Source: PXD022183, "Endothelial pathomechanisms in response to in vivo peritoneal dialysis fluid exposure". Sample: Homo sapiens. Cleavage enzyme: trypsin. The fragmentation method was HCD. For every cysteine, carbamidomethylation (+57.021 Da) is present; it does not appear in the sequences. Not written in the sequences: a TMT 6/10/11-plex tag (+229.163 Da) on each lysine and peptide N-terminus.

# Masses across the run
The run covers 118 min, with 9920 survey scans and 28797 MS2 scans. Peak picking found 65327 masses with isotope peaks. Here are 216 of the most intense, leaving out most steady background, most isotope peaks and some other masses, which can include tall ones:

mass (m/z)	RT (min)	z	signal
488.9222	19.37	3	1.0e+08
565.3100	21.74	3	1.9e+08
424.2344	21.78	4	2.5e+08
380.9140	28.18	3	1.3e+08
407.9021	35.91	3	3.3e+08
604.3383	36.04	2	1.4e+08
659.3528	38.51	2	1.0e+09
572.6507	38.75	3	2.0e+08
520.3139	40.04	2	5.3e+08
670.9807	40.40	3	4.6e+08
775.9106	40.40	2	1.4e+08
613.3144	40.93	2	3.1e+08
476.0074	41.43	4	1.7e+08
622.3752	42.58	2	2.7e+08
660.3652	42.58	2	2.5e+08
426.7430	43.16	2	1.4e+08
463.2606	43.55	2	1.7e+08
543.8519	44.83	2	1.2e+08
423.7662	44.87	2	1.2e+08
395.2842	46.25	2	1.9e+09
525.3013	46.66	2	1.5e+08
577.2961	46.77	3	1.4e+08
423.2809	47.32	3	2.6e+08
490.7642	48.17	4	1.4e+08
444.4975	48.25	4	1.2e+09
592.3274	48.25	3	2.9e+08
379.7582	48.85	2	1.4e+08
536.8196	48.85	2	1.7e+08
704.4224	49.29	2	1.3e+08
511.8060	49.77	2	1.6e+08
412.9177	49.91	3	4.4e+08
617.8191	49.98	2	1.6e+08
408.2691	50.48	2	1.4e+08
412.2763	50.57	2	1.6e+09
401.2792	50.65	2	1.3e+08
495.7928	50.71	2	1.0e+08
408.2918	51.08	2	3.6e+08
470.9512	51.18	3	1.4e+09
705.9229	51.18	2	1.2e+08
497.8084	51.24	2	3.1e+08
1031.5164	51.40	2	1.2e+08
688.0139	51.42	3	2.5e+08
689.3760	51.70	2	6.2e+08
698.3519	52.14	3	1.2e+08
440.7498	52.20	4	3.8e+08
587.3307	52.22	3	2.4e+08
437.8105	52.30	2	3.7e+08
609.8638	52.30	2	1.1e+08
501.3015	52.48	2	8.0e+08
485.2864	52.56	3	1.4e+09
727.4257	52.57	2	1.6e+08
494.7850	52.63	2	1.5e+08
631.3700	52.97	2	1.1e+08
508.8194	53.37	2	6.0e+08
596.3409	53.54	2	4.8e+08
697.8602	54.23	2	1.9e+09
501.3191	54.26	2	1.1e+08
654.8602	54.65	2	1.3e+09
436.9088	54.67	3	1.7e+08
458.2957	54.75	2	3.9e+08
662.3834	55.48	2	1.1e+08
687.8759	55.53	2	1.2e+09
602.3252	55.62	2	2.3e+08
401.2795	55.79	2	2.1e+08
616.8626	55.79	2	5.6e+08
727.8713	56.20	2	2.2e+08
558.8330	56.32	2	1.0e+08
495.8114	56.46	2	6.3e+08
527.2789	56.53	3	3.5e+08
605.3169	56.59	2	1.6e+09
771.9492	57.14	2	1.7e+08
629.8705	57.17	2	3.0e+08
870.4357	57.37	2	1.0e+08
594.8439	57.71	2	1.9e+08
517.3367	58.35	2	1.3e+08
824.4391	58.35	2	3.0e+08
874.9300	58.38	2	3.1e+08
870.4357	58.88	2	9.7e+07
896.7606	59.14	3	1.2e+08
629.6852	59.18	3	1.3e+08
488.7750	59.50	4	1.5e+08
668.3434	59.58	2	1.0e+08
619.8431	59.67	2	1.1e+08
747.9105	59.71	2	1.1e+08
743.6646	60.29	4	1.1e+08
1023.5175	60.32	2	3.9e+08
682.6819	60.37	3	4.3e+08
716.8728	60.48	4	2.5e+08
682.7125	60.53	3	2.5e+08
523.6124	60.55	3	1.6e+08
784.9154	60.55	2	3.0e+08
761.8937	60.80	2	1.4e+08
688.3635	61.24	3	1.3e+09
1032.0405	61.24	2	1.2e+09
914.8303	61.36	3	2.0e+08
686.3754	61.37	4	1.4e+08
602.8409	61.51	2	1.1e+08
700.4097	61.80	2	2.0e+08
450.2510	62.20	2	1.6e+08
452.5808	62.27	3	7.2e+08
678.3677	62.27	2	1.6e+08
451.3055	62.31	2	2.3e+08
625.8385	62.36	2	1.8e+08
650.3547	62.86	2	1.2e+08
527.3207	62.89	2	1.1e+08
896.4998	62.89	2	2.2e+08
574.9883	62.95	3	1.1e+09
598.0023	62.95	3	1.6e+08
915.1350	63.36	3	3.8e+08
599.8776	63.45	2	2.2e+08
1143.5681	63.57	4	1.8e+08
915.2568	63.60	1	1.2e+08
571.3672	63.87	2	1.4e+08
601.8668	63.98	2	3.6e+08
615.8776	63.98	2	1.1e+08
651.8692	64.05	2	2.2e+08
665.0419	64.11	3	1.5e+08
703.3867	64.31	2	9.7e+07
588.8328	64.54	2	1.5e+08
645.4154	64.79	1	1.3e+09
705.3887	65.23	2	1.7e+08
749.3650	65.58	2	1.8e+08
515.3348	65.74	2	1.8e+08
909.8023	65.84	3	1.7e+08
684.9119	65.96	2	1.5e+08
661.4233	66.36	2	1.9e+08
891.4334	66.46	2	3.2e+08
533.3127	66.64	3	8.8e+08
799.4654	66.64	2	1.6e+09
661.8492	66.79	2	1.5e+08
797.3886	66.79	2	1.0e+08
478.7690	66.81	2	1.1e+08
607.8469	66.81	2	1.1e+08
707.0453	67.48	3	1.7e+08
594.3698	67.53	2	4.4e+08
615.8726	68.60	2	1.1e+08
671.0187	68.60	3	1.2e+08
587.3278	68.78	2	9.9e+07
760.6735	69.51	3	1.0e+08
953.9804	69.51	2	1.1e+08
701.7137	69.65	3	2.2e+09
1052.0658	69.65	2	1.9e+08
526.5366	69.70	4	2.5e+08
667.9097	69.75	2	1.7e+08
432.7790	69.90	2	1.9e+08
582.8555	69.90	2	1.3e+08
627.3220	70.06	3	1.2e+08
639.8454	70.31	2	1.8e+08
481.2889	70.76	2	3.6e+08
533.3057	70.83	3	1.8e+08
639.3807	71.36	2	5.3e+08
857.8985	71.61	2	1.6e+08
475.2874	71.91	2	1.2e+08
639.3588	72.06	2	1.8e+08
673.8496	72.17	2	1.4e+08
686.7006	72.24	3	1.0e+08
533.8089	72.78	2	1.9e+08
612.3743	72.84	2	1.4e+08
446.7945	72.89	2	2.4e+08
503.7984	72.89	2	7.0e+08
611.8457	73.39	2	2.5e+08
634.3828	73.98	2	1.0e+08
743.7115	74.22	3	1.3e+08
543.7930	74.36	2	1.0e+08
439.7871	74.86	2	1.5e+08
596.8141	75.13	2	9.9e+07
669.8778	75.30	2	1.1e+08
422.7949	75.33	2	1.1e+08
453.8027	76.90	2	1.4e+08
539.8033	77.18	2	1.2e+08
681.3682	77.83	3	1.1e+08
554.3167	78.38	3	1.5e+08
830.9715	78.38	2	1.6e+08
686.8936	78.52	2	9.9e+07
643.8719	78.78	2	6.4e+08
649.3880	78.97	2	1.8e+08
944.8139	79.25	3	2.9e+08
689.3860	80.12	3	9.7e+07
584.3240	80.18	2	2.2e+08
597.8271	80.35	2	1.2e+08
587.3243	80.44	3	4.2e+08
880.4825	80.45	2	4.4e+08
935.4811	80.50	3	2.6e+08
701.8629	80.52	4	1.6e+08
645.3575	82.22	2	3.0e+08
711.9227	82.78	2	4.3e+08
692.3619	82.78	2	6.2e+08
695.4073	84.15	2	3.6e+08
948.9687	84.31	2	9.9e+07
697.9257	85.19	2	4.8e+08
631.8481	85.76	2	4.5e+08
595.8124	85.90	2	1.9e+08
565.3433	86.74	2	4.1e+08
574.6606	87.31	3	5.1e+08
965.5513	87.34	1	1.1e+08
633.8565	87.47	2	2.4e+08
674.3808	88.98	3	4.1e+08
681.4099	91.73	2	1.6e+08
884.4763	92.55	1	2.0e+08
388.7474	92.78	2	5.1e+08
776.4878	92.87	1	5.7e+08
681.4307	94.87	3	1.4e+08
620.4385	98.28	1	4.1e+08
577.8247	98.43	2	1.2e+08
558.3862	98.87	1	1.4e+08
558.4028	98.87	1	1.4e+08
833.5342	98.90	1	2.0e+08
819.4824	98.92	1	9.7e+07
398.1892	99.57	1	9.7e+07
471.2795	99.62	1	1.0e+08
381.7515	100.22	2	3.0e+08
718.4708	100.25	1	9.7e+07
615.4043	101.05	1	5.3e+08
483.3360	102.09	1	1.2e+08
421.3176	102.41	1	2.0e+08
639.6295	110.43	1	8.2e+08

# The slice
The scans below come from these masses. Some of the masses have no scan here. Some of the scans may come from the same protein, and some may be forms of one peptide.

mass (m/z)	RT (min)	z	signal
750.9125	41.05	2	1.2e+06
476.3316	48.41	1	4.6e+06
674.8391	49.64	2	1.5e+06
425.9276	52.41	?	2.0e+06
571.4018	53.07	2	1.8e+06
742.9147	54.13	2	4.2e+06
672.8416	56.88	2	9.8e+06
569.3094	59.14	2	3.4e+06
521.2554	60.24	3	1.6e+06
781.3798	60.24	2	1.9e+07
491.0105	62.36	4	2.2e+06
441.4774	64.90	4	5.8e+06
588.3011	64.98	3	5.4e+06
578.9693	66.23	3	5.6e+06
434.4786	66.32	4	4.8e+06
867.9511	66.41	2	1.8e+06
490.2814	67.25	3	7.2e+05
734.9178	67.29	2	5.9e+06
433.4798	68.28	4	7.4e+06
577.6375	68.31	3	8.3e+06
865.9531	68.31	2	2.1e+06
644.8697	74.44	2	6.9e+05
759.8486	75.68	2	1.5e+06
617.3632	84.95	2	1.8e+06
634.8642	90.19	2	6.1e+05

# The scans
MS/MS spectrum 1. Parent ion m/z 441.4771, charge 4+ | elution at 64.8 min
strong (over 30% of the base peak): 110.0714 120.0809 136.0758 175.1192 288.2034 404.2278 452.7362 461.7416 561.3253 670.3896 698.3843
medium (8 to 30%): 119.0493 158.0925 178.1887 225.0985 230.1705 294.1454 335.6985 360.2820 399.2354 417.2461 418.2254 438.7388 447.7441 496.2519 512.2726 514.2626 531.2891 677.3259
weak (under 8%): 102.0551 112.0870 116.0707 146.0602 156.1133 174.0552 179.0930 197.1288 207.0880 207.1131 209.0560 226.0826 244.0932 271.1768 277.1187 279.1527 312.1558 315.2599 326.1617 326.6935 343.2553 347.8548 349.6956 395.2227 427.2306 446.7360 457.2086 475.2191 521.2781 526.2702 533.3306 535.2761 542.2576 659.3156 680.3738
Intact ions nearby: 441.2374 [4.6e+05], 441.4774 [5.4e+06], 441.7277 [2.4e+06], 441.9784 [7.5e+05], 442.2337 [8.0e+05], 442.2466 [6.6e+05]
Interpreted peaks: {"y1": 175.12, "y2": 288.20, "y3": 417.25, "y4": 531.29, "b1": 343.26, "b2": 561.33, "b3": 698.38, "b3++": 349.70, "b4++": 418.23, "b4+++": 279.15, "b5++": 461.74, "b6++": 535.28, "y1-NH3": 158.09, "y2-NH3": 271.18, "y3-H2O": 399.24, "y4-NH3": 514.26, "y5-NH3": 677.33, "b3-H2O": 680.37, "b5-H2O++": 452.74, "b6-H2O++": 526.27, "a1": 315.26, "a2": 533.33, "a3": 670.39, "HS-H2O internal": 207.09, "HS internal": 225.10, "NE-H2O internal": 226.08, "NE internal": 244.09, "immonium E": 102.06, "immonium H": 110.07, "immonium R-NH3": 112.09, "immonium F": 120.08, "immonium Y": 136.08, "cleaved tag": 230.17}
Peptide matches: {"IW[Dioxidation]HHSFYNELR": 0.90}

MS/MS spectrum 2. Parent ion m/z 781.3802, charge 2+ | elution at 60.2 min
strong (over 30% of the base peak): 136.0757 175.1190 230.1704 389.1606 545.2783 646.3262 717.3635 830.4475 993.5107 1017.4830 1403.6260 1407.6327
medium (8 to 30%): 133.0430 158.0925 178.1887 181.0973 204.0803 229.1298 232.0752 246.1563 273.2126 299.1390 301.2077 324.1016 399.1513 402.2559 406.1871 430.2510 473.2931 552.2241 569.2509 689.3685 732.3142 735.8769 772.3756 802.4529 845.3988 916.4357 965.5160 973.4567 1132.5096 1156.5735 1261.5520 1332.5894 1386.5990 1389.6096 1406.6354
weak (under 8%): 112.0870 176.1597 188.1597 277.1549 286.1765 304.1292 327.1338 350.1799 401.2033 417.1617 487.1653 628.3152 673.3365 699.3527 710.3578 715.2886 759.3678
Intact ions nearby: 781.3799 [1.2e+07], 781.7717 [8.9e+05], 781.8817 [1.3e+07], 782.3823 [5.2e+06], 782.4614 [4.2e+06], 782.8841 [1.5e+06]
Interpreted peaks: {"y1": 175.12, "y2": 246.16, "y3": 406.19, "y4": 569.25, "y5": 732.31, "y6": 845.40, "y7": 916.44, "y8": 1017.48, "y9": 1132.51, "y10": 1261.55, "b1": 301.21, "b2": 430.25, "b3": 545.28, "b4": 646.33, "b5": 717.36, "b6": 830.45, "b7": 993.51, "b8": 1156.57, "y1-NH3": 158.09, "y2-NH3": 229.13, "y3-NH3": 389.16, "y4-NH3": 552.22, "y5-NH3": 715.29, "b4-H2O": 628.32, "b5-H2O": 699.35, "a1": 273.21, "a2": 402.26, "a5": 689.37, "a6": 802.45, "a7": 965.52, "precursor-H2O++": 772.38, "CA-CO internal": 204.08, "CA internal": 232.08, "IY internal": 277.15, "TAI internal": 286.18, "YY-CO internal": 299.14, "YC internal": 324.10, "YY internal": 327.13, "DTAI internal": 401.20, "EDTA internal": 417.16, "YYC internal": 487.17, "immonium R-NH3": 112.09, "immonium C(cam)": 133.04, "immonium Y": 136.08, "cleaved tag": 230.17}
Peptide matches: {"AEDTAIYYCAR": 0.99}

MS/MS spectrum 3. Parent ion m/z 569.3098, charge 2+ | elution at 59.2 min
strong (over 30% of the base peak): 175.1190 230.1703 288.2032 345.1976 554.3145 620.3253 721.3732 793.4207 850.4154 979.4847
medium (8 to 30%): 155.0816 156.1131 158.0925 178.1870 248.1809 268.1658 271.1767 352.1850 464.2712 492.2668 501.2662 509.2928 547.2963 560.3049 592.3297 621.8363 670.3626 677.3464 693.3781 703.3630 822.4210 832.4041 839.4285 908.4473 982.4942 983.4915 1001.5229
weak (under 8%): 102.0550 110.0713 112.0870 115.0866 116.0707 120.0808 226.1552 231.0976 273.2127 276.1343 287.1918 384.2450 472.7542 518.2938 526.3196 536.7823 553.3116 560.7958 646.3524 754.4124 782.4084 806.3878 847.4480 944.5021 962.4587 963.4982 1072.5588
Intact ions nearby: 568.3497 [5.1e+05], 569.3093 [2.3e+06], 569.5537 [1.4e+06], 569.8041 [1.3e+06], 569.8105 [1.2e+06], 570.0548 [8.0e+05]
Interpreted peaks: {"y1": 175.12, "y2": 288.20, "y4": 518.29, "y5": 646.35, "y6": 793.42, "b1": 345.20, "b2": 492.27, "b3": 620.33, "b4": 721.37, "b5": 850.42, "b6": 963.50, "y1-NH3": 158.09, "y2-NH3": 271.18, "y4-NH3": 501.27, "b4-H2O": 703.36, "b5-H2O": 832.40, "a2": 464.27, "a3": 592.33, "a4": 693.38, "a5": 822.42, "precursor-H2O++": 560.30, "precursor-NH3++": 560.80, "TE internal": 231.10, "FQ internal": 276.13, "immonium E": 102.06, "immonium R-NH3": 112.09, "immonium F": 120.08, "cleaved tag": 230.17}
Peptide matches: {"DFQTELR": 0.99}

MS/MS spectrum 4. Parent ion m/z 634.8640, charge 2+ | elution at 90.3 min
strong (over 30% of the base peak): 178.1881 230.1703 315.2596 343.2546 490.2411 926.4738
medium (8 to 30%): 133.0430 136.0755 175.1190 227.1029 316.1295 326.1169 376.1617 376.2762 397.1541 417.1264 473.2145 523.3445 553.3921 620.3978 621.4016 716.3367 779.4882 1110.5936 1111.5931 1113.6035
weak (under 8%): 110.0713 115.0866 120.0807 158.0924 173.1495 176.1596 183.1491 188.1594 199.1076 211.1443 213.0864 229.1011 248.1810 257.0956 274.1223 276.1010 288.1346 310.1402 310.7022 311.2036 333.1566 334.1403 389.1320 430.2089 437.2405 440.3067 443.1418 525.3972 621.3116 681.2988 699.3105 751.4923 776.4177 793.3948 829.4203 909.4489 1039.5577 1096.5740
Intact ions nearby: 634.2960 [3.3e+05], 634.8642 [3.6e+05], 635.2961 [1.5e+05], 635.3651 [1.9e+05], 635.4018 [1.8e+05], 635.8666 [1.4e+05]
Interpreted peaks: {"y1": 175.12, "y3": 490.24, "y5": 716.34, "y6": 829.42, "y7": 926.47, "b1": 343.25, "b2": 440.31, "b3": 553.39, "b5": 779.49, "y1-NH3": 158.09, "y2-NH3": 376.16, "y3-NH3": 473.21, "y5-NH3": 699.31, "y7-NH3": 909.45, "a1": 315.26, "a3": 525.40, "a5": 751.49, "PL-CO internal": 183.15, "PE-CO internal": 199.11, "PL internal": 211.14, "PE internal": 227.10, "PW[Dioxidation]-CO internal": 288.13, "PW[Dioxidation] internal": 316.13, "PLPE internal": 437.24, "cleaved tag": 230.17}
Peptide matches: {"LPLPEPW[Dioxidation]R": 0.90}

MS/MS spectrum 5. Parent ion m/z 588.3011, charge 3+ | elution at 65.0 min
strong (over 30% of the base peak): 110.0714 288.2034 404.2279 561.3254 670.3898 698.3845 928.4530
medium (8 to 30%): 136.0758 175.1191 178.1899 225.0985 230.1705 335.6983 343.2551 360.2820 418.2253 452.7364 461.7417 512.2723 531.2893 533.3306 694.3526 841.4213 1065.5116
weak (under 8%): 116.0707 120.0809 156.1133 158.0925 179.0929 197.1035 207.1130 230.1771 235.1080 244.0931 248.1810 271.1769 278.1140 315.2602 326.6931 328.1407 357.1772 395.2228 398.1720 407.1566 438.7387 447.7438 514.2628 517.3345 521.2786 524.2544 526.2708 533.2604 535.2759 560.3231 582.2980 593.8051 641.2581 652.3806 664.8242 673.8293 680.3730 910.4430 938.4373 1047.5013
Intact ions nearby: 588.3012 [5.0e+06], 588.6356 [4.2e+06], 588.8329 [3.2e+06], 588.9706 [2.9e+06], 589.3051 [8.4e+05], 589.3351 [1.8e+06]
Same neutral mass as scan 1, at another charge and at about the same time. The peaks in common include that scan's b2, b3, b4++, b5++, b6++, y1, y2 and y4.
Interpreted peaks: {"y1": 175.12, "y2": 288.20, "y4": 531.29, "y5": 694.35, "y6": 841.42, "y7": 928.45, "y8": 1065.51, "y8++": 533.26, "b1": 343.26, "b2": 561.33, "b3": 698.38, "b4++": 418.23, "b5++": 461.74, "b6++": 535.28, "b8++": 673.83, "y1-NH3": 158.09, "y2-NH3": 271.18, "y4-NH3": 514.26, "y7-H2O": 910.44, "y8-H2O": 1047.50, "y8-H2O++": 524.25, "b3-H2O": 680.37, "b5-H2O++": 452.74, "b6-H2O++": 526.27, "b8-H2O++": 664.82, "a1": 315.26, "a2": 533.33, "a3": 670.39, "precursor-H2O+++": 582.30, "HS-CO internal": 197.10, "SF-CO internal": 207.11, "HS internal": 225.10, "SF internal": 235.11, "NE internal": 244.09, "YN internal": 278.11, "NEL internal": 357.18, "SFY internal": 398.17, "YNE internal": 407.16, "immonium H": 110.07, "immonium F": 120.08, "immonium Y": 136.08, "cleaved tag": 230.17}
Peptide matches: {"IW[Dioxidation]HHSFYNELR": 0.90}

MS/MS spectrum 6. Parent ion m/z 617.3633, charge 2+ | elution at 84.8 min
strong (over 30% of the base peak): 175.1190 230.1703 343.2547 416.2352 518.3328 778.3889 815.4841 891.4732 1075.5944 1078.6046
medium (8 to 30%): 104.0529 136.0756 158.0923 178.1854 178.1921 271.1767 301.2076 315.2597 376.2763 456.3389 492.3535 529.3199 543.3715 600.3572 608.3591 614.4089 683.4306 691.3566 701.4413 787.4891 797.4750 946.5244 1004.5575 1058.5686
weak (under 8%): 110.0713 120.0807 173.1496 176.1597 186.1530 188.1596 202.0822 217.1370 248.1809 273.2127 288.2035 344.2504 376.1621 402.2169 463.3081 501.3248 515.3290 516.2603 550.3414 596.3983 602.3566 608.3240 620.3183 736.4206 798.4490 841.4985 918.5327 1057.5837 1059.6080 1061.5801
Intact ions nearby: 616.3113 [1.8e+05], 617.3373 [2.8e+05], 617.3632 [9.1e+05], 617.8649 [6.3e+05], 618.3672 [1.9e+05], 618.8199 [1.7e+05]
Interpreted peaks: {"y1": 175.12, "y2": 288.20, "y5": 620.32, "y6": 691.36, "y7": 778.39, "y8": 891.47, "b1": 343.25, "b2": 456.34, "b3": 543.37, "b4": 614.41, "b5": 701.44, "b6": 815.48, "b7": 946.52, "b8": 1059.61, "y1-NH3": 158.09, "y2-NH3": 271.18, "y3-NH3": 402.22, "y4-NH3": 516.26, "b4-H2O": 596.40, "b5-H2O": 683.43, "b6-H2O": 797.48, "a1": 315.26, "a6": 787.49, "a7": 918.53, "precursor-H2O++": 608.36, "SN internal": 202.08, "immonium M": 104.05, "cleaved tag": 230.17}
Peptide matches: {"LLSASNMLR": 0.99}

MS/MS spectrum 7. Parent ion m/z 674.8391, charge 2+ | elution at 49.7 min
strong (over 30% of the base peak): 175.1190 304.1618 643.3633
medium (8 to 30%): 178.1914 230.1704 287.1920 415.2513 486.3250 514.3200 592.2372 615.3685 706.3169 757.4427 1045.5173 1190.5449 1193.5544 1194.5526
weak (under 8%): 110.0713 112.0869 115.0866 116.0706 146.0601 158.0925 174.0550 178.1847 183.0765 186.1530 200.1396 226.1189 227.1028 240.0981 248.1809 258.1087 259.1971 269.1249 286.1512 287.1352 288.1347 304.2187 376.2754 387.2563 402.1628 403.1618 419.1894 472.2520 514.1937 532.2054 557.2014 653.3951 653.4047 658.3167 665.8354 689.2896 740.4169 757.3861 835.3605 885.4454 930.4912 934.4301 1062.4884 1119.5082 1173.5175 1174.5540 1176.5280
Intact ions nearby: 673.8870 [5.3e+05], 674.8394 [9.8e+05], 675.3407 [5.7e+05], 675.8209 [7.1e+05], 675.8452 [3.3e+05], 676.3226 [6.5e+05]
Interpreted peaks: {"y1": 175.12, "y2": 304.16, "y3": 419.19, "y5": 706.32, "y6": 835.36, "y7": 934.43, "y8": 1062.49, "b1": 287.19, "b2": 415.25, "b3": 514.32, "b4": 643.36, "b5": 740.42, "b6": 930.49, "b7": 1045.52, "b8": 1174.55, "y1-NH3": 158.09, "y2-H2O": 286.15, "y2-NH3": 287.14, "y3-NH3": 402.16, "y4-NH3": 592.24, "y5-NH3": 689.29, "a1": 259.20, "a2": 387.26, "a3": 486.33, "a4": 615.37, "precursor-H2O++": 665.84, "EP internal": 227.10, "PW[Trp->Kynurenin] internal": 288.13, "PW[Trp->Kynurenin]D internal": 403.16, "EPW[Trp->Kynurenin]D internal": 532.21, "immonium R-NH3": 112.09, "cleaved tag": 230.17}
Peptide matches: {"GQVEPW[Trp->Kynurenin]DER": 0.90}

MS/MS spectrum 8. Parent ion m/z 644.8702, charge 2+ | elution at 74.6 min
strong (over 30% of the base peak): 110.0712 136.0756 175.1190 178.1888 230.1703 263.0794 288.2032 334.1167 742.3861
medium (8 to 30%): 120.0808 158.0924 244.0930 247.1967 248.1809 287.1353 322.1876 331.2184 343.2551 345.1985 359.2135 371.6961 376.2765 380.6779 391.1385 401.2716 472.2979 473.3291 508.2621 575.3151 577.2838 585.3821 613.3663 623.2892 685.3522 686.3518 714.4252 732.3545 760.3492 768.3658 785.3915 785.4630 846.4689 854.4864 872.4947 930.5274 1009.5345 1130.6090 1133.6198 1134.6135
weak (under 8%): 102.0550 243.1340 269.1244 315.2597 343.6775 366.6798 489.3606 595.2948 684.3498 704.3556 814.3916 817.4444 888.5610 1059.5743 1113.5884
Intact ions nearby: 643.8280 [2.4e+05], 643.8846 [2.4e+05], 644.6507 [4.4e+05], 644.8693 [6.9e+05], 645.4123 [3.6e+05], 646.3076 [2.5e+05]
Interpreted peaks: {"y1": 175.12, "y5": 575.32, "y6": 704.36, "y7": 817.44, "y8": 930.53, "b1": 359.21, "b2": 472.30, "b3": 585.38, "b4": 714.43, "b5": 785.46, "b6": 872.49, "y1-NH3": 158.09, "y2-NH3": 287.14, "y6-H2O": 686.35, "y6-H2O++": 343.68, "b6-H2O": 854.49, "a1": 331.22, "immonium E": 102.06, "cleaved tag": 230.17}
Peptide matches: {"ELIEASLER": 0.99}

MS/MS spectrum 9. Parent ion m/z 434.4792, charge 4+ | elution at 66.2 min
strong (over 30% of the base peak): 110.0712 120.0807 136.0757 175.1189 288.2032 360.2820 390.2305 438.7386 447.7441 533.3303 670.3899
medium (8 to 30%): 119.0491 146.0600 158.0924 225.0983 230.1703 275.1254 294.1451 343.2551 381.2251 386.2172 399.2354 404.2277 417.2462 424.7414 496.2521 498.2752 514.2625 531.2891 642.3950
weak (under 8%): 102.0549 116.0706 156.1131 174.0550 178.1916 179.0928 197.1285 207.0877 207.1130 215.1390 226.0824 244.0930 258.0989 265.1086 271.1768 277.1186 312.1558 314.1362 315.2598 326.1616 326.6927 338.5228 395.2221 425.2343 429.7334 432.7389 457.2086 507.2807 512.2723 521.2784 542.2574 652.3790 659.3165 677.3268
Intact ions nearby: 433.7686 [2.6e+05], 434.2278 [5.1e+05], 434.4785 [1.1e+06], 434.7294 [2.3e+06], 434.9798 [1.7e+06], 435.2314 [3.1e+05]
Compared with scan 1, the neutral mass is about 27.99 Da lighter. Recurring here: that scan's b1, y1, y2, y3 and y4. Shifted by that mass, divided by the ion's charge: scan 1's b2 to 533.33, b3 to 670.39, b4++ to 404.23, b5++ to 447.74, b6++ to 521.28.
Interpreted peaks: {"y1": 175.12, "y2": 288.20, "y3": 417.25, "y4": 531.29, "b1": 343.26, "b2": 533.33, "b3": 670.39, "b4++": 404.23, "b5++": 447.74, "b6++": 521.28, "y1-NH3": 158.09, "y2-NH3": 271.18, "y3-H2O": 399.24, "y4-NH3": 514.26, "y5-NH3": 677.33, "b3-H2O": 652.38, "b3-H2O++": 326.69, "b4-H2O++": 395.22, "b5-H2O++": 438.74, "b6-H2O++": 512.27, "a1": 315.26, "a3": 642.40, "HS-H2O internal": 207.09, "HS internal": 225.10, "NE-H2O internal": 226.08, "NE internal": 244.09, "HH internal": 275.13, "immonium E": 102.05, "immonium H": 110.07, "immonium F": 120.08, "immonium Y": 136.08, "cleaved tag": 230.17}
Peptide matches: {"IW[Trp->Kynurenin]HHSFYNELR": 0.90}

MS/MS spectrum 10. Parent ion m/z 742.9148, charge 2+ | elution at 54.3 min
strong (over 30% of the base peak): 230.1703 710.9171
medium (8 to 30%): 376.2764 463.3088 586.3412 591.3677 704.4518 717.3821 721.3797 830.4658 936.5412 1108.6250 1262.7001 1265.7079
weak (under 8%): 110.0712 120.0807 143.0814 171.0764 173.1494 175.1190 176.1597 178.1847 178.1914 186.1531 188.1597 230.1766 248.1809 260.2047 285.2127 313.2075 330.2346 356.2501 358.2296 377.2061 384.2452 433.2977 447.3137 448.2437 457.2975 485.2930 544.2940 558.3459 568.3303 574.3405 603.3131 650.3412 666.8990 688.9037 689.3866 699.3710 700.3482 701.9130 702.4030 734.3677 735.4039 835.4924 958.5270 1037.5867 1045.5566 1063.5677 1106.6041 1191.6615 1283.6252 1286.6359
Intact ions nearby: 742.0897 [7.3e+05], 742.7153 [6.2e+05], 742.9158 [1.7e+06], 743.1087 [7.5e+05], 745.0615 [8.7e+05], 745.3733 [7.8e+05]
Interpreted peaks: {"y1": 376.28, "y2": 463.31, "y3": 591.37, "y4": 704.45, "y5": 835.49, "y6": 936.54, "y7": 1037.59, "y8": 1108.63, "b1": 377.21, "b2": 448.24, "b4": 650.34, "y3-NH3": 574.34, "b2-CH4SO": 384.25, "b3-CH4SO": 485.29, "b4-CH4SO": 586.34, "b5-CH4SO": 717.38, "b6-CH4SO": 830.47, "b7-CH4SO": 958.53, "b8-CH4SO": 1045.56, "precursor-CH4SO++": 710.92, "cleaved tag": 230.17}
Peptide matches: {"M[Oxidation]ATTMIQSK": 0.99}

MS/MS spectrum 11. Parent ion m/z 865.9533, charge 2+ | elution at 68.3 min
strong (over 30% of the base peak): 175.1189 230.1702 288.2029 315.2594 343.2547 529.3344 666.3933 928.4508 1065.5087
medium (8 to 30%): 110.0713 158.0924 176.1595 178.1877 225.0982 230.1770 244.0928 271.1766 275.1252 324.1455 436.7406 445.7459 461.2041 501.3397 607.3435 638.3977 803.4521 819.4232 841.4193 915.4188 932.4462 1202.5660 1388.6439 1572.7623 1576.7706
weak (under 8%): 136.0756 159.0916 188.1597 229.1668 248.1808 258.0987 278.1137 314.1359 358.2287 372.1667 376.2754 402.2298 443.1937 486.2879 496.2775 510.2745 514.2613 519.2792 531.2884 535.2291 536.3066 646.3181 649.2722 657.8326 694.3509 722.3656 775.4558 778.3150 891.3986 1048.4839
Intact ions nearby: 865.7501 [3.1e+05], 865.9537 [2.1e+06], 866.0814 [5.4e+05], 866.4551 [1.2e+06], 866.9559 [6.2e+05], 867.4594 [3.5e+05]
Against scan 9, the neutral mass is about 4.00 Da lighter. Recurring here: scan 9's b1, y1, y2 and y4. Shifted by that mass, divided by the ion's charge: that scan's b2 to 529.33, b3 to 666.39, b5++ to 445.75, b6++ to 519.28.
Interpreted peaks: {"y1": 175.12, "y2": 288.20, "y4": 531.29, "y5": 694.35, "y6": 841.42, "y7": 928.45, "y8": 1065.51, "y9": 1202.57, "y10": 1388.64, "b1": 343.25, "b2": 529.33, "b3": 666.39, "b4": 803.45, "b5++": 445.75, "b6++": 519.28, "b8++": 657.83, "y1-NH3": 158.09, "y2-NH3": 271.18, "y4-NH3": 514.26, "y8-NH3": 1048.48, "b5-H2O++": 436.74, "b6-H2O++": 510.27, "a1": 315.26, "a2": 501.34, "a3": 638.40, "a4": 775.46, "HS internal": 225.10, "NE internal": 244.09, "HH internal": 275.13, "YN internal": 278.11, "WH internal": 324.15, "HSF internal": 372.17, "WHH internal": 461.20, "HSFY internal": 535.23, "immonium H": 110.07, "immonium Y": 136.08, "immonium W": 159.09, "cleaved tag": 230.17}
Peptide matches: {"IWHHSFYNELR": 0.99}

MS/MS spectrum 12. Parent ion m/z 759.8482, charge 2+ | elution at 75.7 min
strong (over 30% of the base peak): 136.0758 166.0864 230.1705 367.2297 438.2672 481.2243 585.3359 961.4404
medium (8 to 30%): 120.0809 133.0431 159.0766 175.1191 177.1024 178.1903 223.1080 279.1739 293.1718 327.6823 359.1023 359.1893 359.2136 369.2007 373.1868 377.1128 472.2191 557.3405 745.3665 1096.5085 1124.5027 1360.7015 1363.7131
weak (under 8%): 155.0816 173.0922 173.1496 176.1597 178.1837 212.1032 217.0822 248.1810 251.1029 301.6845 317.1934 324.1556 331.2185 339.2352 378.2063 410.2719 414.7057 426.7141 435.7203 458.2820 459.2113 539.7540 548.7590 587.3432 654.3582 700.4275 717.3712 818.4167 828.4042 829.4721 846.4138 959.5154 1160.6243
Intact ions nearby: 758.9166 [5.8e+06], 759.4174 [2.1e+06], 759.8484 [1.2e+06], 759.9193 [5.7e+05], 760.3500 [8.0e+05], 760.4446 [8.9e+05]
Interpreted peaks: {"y1": 166.09, "y2": 223.11, "y3": 324.16, "b1": 367.23, "b2": 438.27, "b3": 585.34, "b4": 745.37, "b5": 846.41, "b6": 961.44, "b6++": 481.22, "b7": 1124.50, "b5-H2O": 828.40, "b5-H2O++": 414.71, "b6-H2O++": 472.22, "a1": 339.24, "a2": 410.27, "a3": 557.34, "a4": 717.37, "a5": 818.42, "a7": 1096.51, "AT-H2O internal": 155.08, "TG internal": 159.08, "AT internal": 173.09, "TD internal": 217.08, "CTD-H2O internal": 359.10, "CTD internal": 377.11, "immonium F": 120.08, "immonium C(cam)": 133.04, "immonium Y": 136.08, "cleaved tag": 230.17}
Peptide matches: {"HAFCTDYATGF": 0.99}

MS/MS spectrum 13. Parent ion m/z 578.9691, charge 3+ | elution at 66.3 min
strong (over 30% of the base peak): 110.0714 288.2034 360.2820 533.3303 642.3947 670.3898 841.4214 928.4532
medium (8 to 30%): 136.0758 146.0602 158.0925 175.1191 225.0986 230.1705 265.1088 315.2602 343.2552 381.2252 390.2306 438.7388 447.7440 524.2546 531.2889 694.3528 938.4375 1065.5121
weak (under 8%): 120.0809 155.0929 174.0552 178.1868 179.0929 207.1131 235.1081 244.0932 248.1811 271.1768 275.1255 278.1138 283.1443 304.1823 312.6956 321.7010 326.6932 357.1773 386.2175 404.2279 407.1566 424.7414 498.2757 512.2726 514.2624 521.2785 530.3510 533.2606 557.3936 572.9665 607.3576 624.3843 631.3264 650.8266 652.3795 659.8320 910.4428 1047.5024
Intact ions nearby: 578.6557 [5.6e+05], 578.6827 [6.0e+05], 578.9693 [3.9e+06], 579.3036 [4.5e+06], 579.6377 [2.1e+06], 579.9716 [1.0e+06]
The same neutral mass as scan 9, in a different charge state and at about the same time. The peaks in common include that scan's b2, b3, b4++, b5++, b6++, y1, y2 and y4.
Interpreted peaks: {"y1": 175.12, "y2": 288.20, "y4": 531.29, "y5": 694.35, "y6": 841.42, "y7": 928.45, "y8": 1065.51, "y8++": 533.26, "b1": 343.26, "b2": 533.33, "b3": 670.39, "b4++": 404.23, "b5++": 447.74, "b6++": 521.28, "b8++": 659.83, "y1-NH3": 158.09, "y2-NH3": 271.18, "y4-NH3": 514.26, "y7-H2O": 910.44, "y8-H2O": 1047.50, "y8-H2O++": 524.25, "b3-H2O": 652.38, "b3-H2O++": 326.69, "b5-H2O++": 438.74, "b6-H2O++": 512.27, "b8-H2O++": 650.83, "a1": 315.26, "a3": 642.39, "precursor-H2O+++": 572.97, "SF-CO internal": 207.11, "HS internal": 225.10, "SF internal": 235.11, "NE internal": 244.09, "HH internal": 275.13, "YN internal": 278.11, "NEL internal": 357.18, "YNE internal": 407.16, "immonium H": 110.07, "immonium F": 120.08, "immonium Y": 136.08, "cleaved tag": 230.17}
Peptide matches: {"IW[Trp->Kynurenin]HHSFYNELR": 0.90}

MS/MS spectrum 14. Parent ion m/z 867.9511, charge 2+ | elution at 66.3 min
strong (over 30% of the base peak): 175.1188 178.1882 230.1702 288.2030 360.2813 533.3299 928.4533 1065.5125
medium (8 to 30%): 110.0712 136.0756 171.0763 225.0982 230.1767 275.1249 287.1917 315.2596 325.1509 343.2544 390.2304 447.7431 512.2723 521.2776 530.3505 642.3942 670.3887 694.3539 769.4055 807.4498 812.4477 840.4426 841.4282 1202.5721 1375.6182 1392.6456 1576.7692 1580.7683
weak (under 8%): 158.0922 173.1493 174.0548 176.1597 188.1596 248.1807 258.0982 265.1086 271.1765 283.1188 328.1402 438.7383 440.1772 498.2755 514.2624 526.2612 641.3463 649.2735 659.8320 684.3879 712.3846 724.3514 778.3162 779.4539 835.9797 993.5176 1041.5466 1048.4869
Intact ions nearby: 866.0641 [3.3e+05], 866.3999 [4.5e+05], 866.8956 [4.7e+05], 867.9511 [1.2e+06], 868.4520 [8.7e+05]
The same neutral mass as scan 9, at another charge and at about the same time. Recurring here: scan 9's b1, b2, b3, b5++, b6++, y1 and y2.
Interpreted peaks: {"y1": 175.12, "y2": 288.20, "y5": 694.35, "y6": 841.43, "y7": 928.45, "y8": 1065.51, "y9": 1202.57, "y10": 1392.65, "b1": 343.25, "b2": 533.33, "b3": 670.39, "b4": 807.45, "b5++": 447.74, "b6": 1041.55, "b6++": 521.28, "b8++": 659.83, "b9++": 724.35, "y1-NH3": 158.09, "y2-NH3": 271.18, "y4-NH3": 514.26, "y8-NH3": 1048.49, "y10-NH3": 1375.62, "b5-H2O++": 438.74, "b6-H2O++": 512.27, "a1": 315.26, "a3": 642.39, "a4": 779.45, "HS internal": 225.10, "HH internal": 275.12, "W[Trp->Kynurenin]H internal": 328.14, "immonium H": 110.07, "immonium Y": 136.08, "cleaved tag": 230.17}
Peptide matches: {"IW[Trp->Kynurenin]HHSFYNELR": 0.90}

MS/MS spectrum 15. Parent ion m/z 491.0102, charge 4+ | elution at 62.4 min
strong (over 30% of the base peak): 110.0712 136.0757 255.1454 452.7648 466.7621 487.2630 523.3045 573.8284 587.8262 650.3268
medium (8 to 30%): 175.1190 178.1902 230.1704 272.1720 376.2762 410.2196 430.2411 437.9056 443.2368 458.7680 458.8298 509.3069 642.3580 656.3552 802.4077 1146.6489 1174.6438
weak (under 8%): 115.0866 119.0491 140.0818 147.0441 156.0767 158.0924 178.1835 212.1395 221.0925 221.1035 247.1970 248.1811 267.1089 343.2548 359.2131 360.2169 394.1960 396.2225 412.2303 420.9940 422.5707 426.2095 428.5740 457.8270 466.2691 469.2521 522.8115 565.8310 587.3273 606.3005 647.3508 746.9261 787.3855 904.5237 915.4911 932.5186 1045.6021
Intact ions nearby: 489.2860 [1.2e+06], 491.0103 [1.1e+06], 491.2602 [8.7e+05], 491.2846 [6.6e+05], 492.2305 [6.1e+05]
Interpreted peaks: {"y1": 175.12, "y2": 272.17, "y4": 430.24, "y5": 487.26, "y6": 650.33, "y7": 787.39, "y7++": 394.20, "b4++": 410.22, "b5": 932.52, "b5++": 466.76, "b6": 1045.60, "b6++": 523.30, "b7": 1174.64, "b7++": 587.83, "b8++": 656.36, "b8+++": 437.91, "y1-NH3": 158.09, "y2-NH3": 255.15, "y4-H2O": 412.23, "y5-H2O": 469.25, "b4-NH3": 802.41, "b5-NH3": 915.49, "b8-H2O++": 647.35, "a5": 904.52, "a7": 1146.65, "YG internal": 221.09, "EH internal": 267.11, "immonium H": 110.07, "immonium Y": 136.08, "cleaved tag": 230.17}
Peptide matches: {"W[Trp->Kynurenin]RENLLEHYGGTPR": 0.85}

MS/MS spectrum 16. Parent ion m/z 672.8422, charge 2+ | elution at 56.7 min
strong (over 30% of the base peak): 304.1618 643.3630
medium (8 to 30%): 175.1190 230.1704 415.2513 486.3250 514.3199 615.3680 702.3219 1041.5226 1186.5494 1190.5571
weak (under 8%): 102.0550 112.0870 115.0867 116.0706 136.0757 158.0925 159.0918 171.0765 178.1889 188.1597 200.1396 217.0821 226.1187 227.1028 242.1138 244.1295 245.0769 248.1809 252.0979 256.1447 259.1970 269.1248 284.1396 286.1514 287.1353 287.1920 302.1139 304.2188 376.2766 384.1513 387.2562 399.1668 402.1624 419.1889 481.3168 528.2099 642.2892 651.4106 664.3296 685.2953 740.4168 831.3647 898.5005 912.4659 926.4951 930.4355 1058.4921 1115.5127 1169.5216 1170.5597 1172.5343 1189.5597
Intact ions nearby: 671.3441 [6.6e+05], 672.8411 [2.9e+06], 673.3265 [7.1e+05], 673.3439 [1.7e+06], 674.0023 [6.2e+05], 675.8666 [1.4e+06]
Against scan 7, the neutral mass is about 3.99 Da lighter. Shared peaks include scan 7's b1, b2, b3, b4, b5, y1, y2 and y3. Moved by the same mass: scan 7's b6 to 926.50, b7 to 1041.52, b8 to 1170.56, y5 to 702.32, y6 to 831.36.
Interpreted peaks: {"y1": 175.12, "y2": 304.16, "y3": 419.19, "y5": 702.32, "y6": 831.36, "y7": 930.44, "y8": 1058.49, "b1": 287.19, "b2": 415.25, "b3": 514.32, "b4": 643.36, "b5": 740.42, "b6": 926.50, "b7": 1041.52, "b8": 1170.56, "y1-NH3": 158.09, "y2-H2O": 286.15, "y2-NH3": 287.14, "y3-NH3": 402.16, "y5-NH3": 685.30, "a1": 259.20, "a2": 387.26, "a3": 486.33, "a4": 615.37, "a6": 898.50, "precursor-NH3++": 664.33, "DE-CO internal": 217.08, "EP internal": 227.10, "DE internal": 245.08, "PW-CO internal": 256.14, "PW internal": 284.14, "WD internal": 302.11, "PWD internal": 399.17, "EPWD internal": 528.21, "immonium E": 102.06, "immonium R-NH3": 112.09, "immonium W": 159.09, "cleaved tag": 230.17}
Peptide matches: {"GQVEPWDER": 0.99}

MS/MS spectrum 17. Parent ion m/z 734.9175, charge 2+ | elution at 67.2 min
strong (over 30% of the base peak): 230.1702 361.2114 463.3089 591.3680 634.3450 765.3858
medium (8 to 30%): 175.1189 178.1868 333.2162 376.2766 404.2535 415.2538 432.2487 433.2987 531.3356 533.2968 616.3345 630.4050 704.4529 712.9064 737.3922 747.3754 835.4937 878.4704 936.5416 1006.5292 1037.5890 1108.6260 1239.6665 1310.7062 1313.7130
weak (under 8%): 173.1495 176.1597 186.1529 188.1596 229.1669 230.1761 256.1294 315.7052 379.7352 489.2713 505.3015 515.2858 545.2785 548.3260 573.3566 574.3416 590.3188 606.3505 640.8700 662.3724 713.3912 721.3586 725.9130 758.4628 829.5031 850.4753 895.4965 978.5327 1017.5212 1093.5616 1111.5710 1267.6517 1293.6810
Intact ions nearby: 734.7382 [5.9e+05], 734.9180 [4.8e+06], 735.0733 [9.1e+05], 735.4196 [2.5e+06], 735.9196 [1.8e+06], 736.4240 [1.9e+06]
Against scan 10, this peptide measures about 15.99 Da lighter. Shared peaks include scan 10's y1, y2, y3, y4, y5, y6, y7 and y8. Shifted by that mass: scan 10's b1 to 361.21, b2 to 432.25, b4 to 634.35.
Interpreted peaks: {"y1": 376.28, "y2": 463.31, "y3": 591.37, "y4": 704.45, "y5": 835.49, "y6": 936.54, "y7": 1037.59, "y8": 1108.63, "b1": 361.21, "b2": 432.25, "b3": 533.30, "b4": 634.35, "b5": 765.39, "b6": 878.47, "b7": 1006.53, "b8": 1093.56, "y3-H2O": 573.36, "y3-NH3": 574.34, "b3-H2O": 515.29, "b4-H2O": 616.33, "b5-H2O": 747.38, "a1": 333.22, "a2": 404.25, "a3": 505.30, "a4": 606.35, "a5": 737.39, "a6": 850.48, "a7": 978.53, "precursor-H2O++": 725.91, "cleaved tag": 230.17}
Peptide matches: {"MATTMIQSK": 0.99}

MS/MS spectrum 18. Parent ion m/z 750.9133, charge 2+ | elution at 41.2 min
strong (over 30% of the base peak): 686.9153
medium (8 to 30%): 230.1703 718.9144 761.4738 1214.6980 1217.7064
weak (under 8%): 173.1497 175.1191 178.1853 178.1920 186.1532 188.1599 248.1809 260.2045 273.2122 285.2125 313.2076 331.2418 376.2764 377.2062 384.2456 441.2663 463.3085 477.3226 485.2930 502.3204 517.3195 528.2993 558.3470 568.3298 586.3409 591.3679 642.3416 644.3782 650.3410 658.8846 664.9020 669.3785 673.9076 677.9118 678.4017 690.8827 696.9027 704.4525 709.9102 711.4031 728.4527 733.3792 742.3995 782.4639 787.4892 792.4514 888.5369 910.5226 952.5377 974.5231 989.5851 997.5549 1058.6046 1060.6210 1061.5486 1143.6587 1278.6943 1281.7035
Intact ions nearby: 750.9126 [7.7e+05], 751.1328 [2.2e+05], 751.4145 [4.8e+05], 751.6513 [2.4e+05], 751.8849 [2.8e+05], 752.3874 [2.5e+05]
Compared with scan 10, the neutral mass is about 16.00 Da heavier. Shared peaks include that scan's b1, b4, y1, y2, y3 and y4. Shifted by that mass: scan 10's y6 to 952.54.
Interpreted peaks: {"y1": 376.28, "y2": 463.31, "y3": 591.37, "y4": 704.45, "y6": 952.54, "b1": 377.21, "b4": 650.34, "y5-CH4SO": 787.49, "y6-CH4SO": 888.54, "y7-CH4SO": 989.59, "y8-CH4SO": 1060.62, "b2-CH4SO": 384.25, "b3-CH4SO": 485.29, "b4-CH4SO": 586.34, "b5-CH4SO": 733.38, "b7-CH4SO": 974.52, "b8-CH4SO": 1061.55, "precursor-CH4SO++": 718.91, "precursor-NH3++": 742.40, "cleaved tag": 230.17}
Peptide matches: {"M[Oxidation]ATTM[Oxidation]IQSK": 0.90}

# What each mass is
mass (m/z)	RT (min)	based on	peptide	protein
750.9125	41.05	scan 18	M[Oxidation]ATTM[Oxidation]IQSK	ITIH2
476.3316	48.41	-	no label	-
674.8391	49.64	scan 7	GQVEPW[Trp->Kynurenin]DER	NID2
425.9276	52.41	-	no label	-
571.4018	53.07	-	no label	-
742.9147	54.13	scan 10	M[Oxidation]ATTMIQSK	ITIH2
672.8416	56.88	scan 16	GQVEPWDER	NID2
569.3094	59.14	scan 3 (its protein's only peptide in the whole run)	DFQTELR	UBAC1 (rests on one peptide)
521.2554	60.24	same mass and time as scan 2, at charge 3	AEDTAIYYCAR	-
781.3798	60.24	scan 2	AEDTAIYYCAR	-
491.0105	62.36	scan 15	W[Trp->Kynurenin]RENLLEHYGGTPR	NID2
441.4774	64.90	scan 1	IW[Dioxidation]HHSFYNELR	ACTA2 (or a close relative)
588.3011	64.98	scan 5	IW[Dioxidation]HHSFYNELR	ACTA2 (or a close relative)
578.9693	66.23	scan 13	IW[Trp->Kynurenin]HHSFYNELR	ACTA2 (or a close relative)
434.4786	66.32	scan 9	IW[Trp->Kynurenin]HHSFYNELR	ACTA2 (or a close relative)
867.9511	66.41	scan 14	IW[Trp->Kynurenin]HHSFYNELR	ACTA2 (or a close relative)
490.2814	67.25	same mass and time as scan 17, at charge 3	MATTMIQSK	ITIH2
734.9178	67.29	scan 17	MATTMIQSK	ITIH2
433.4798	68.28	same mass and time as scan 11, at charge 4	IWHHSFYNELR	ACTA2 (or a close relative)
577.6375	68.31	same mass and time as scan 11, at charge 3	IWHHSFYNELR	ACTA2 (or a close relative)
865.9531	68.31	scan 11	IWHHSFYNELR	ACTA2 (or a close relative)
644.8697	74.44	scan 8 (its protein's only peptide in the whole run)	ELIEASLER	MAP3K8 (rests on one peptide)
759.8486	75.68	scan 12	HAFCTDYATGF	NID2
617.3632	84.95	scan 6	LLSASNMLR	IDH3B
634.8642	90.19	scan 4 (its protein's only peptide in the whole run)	LPLPEPW[Dioxidation]R	MYG1 (rests on one peptide)

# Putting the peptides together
- Scans 7, 12, 15 and 16: 3 peptides of Nidogen-2 (NID2, Q14112). These scans cover residues 381-389, 498-508 and 1022-1035 of its 1375 residues.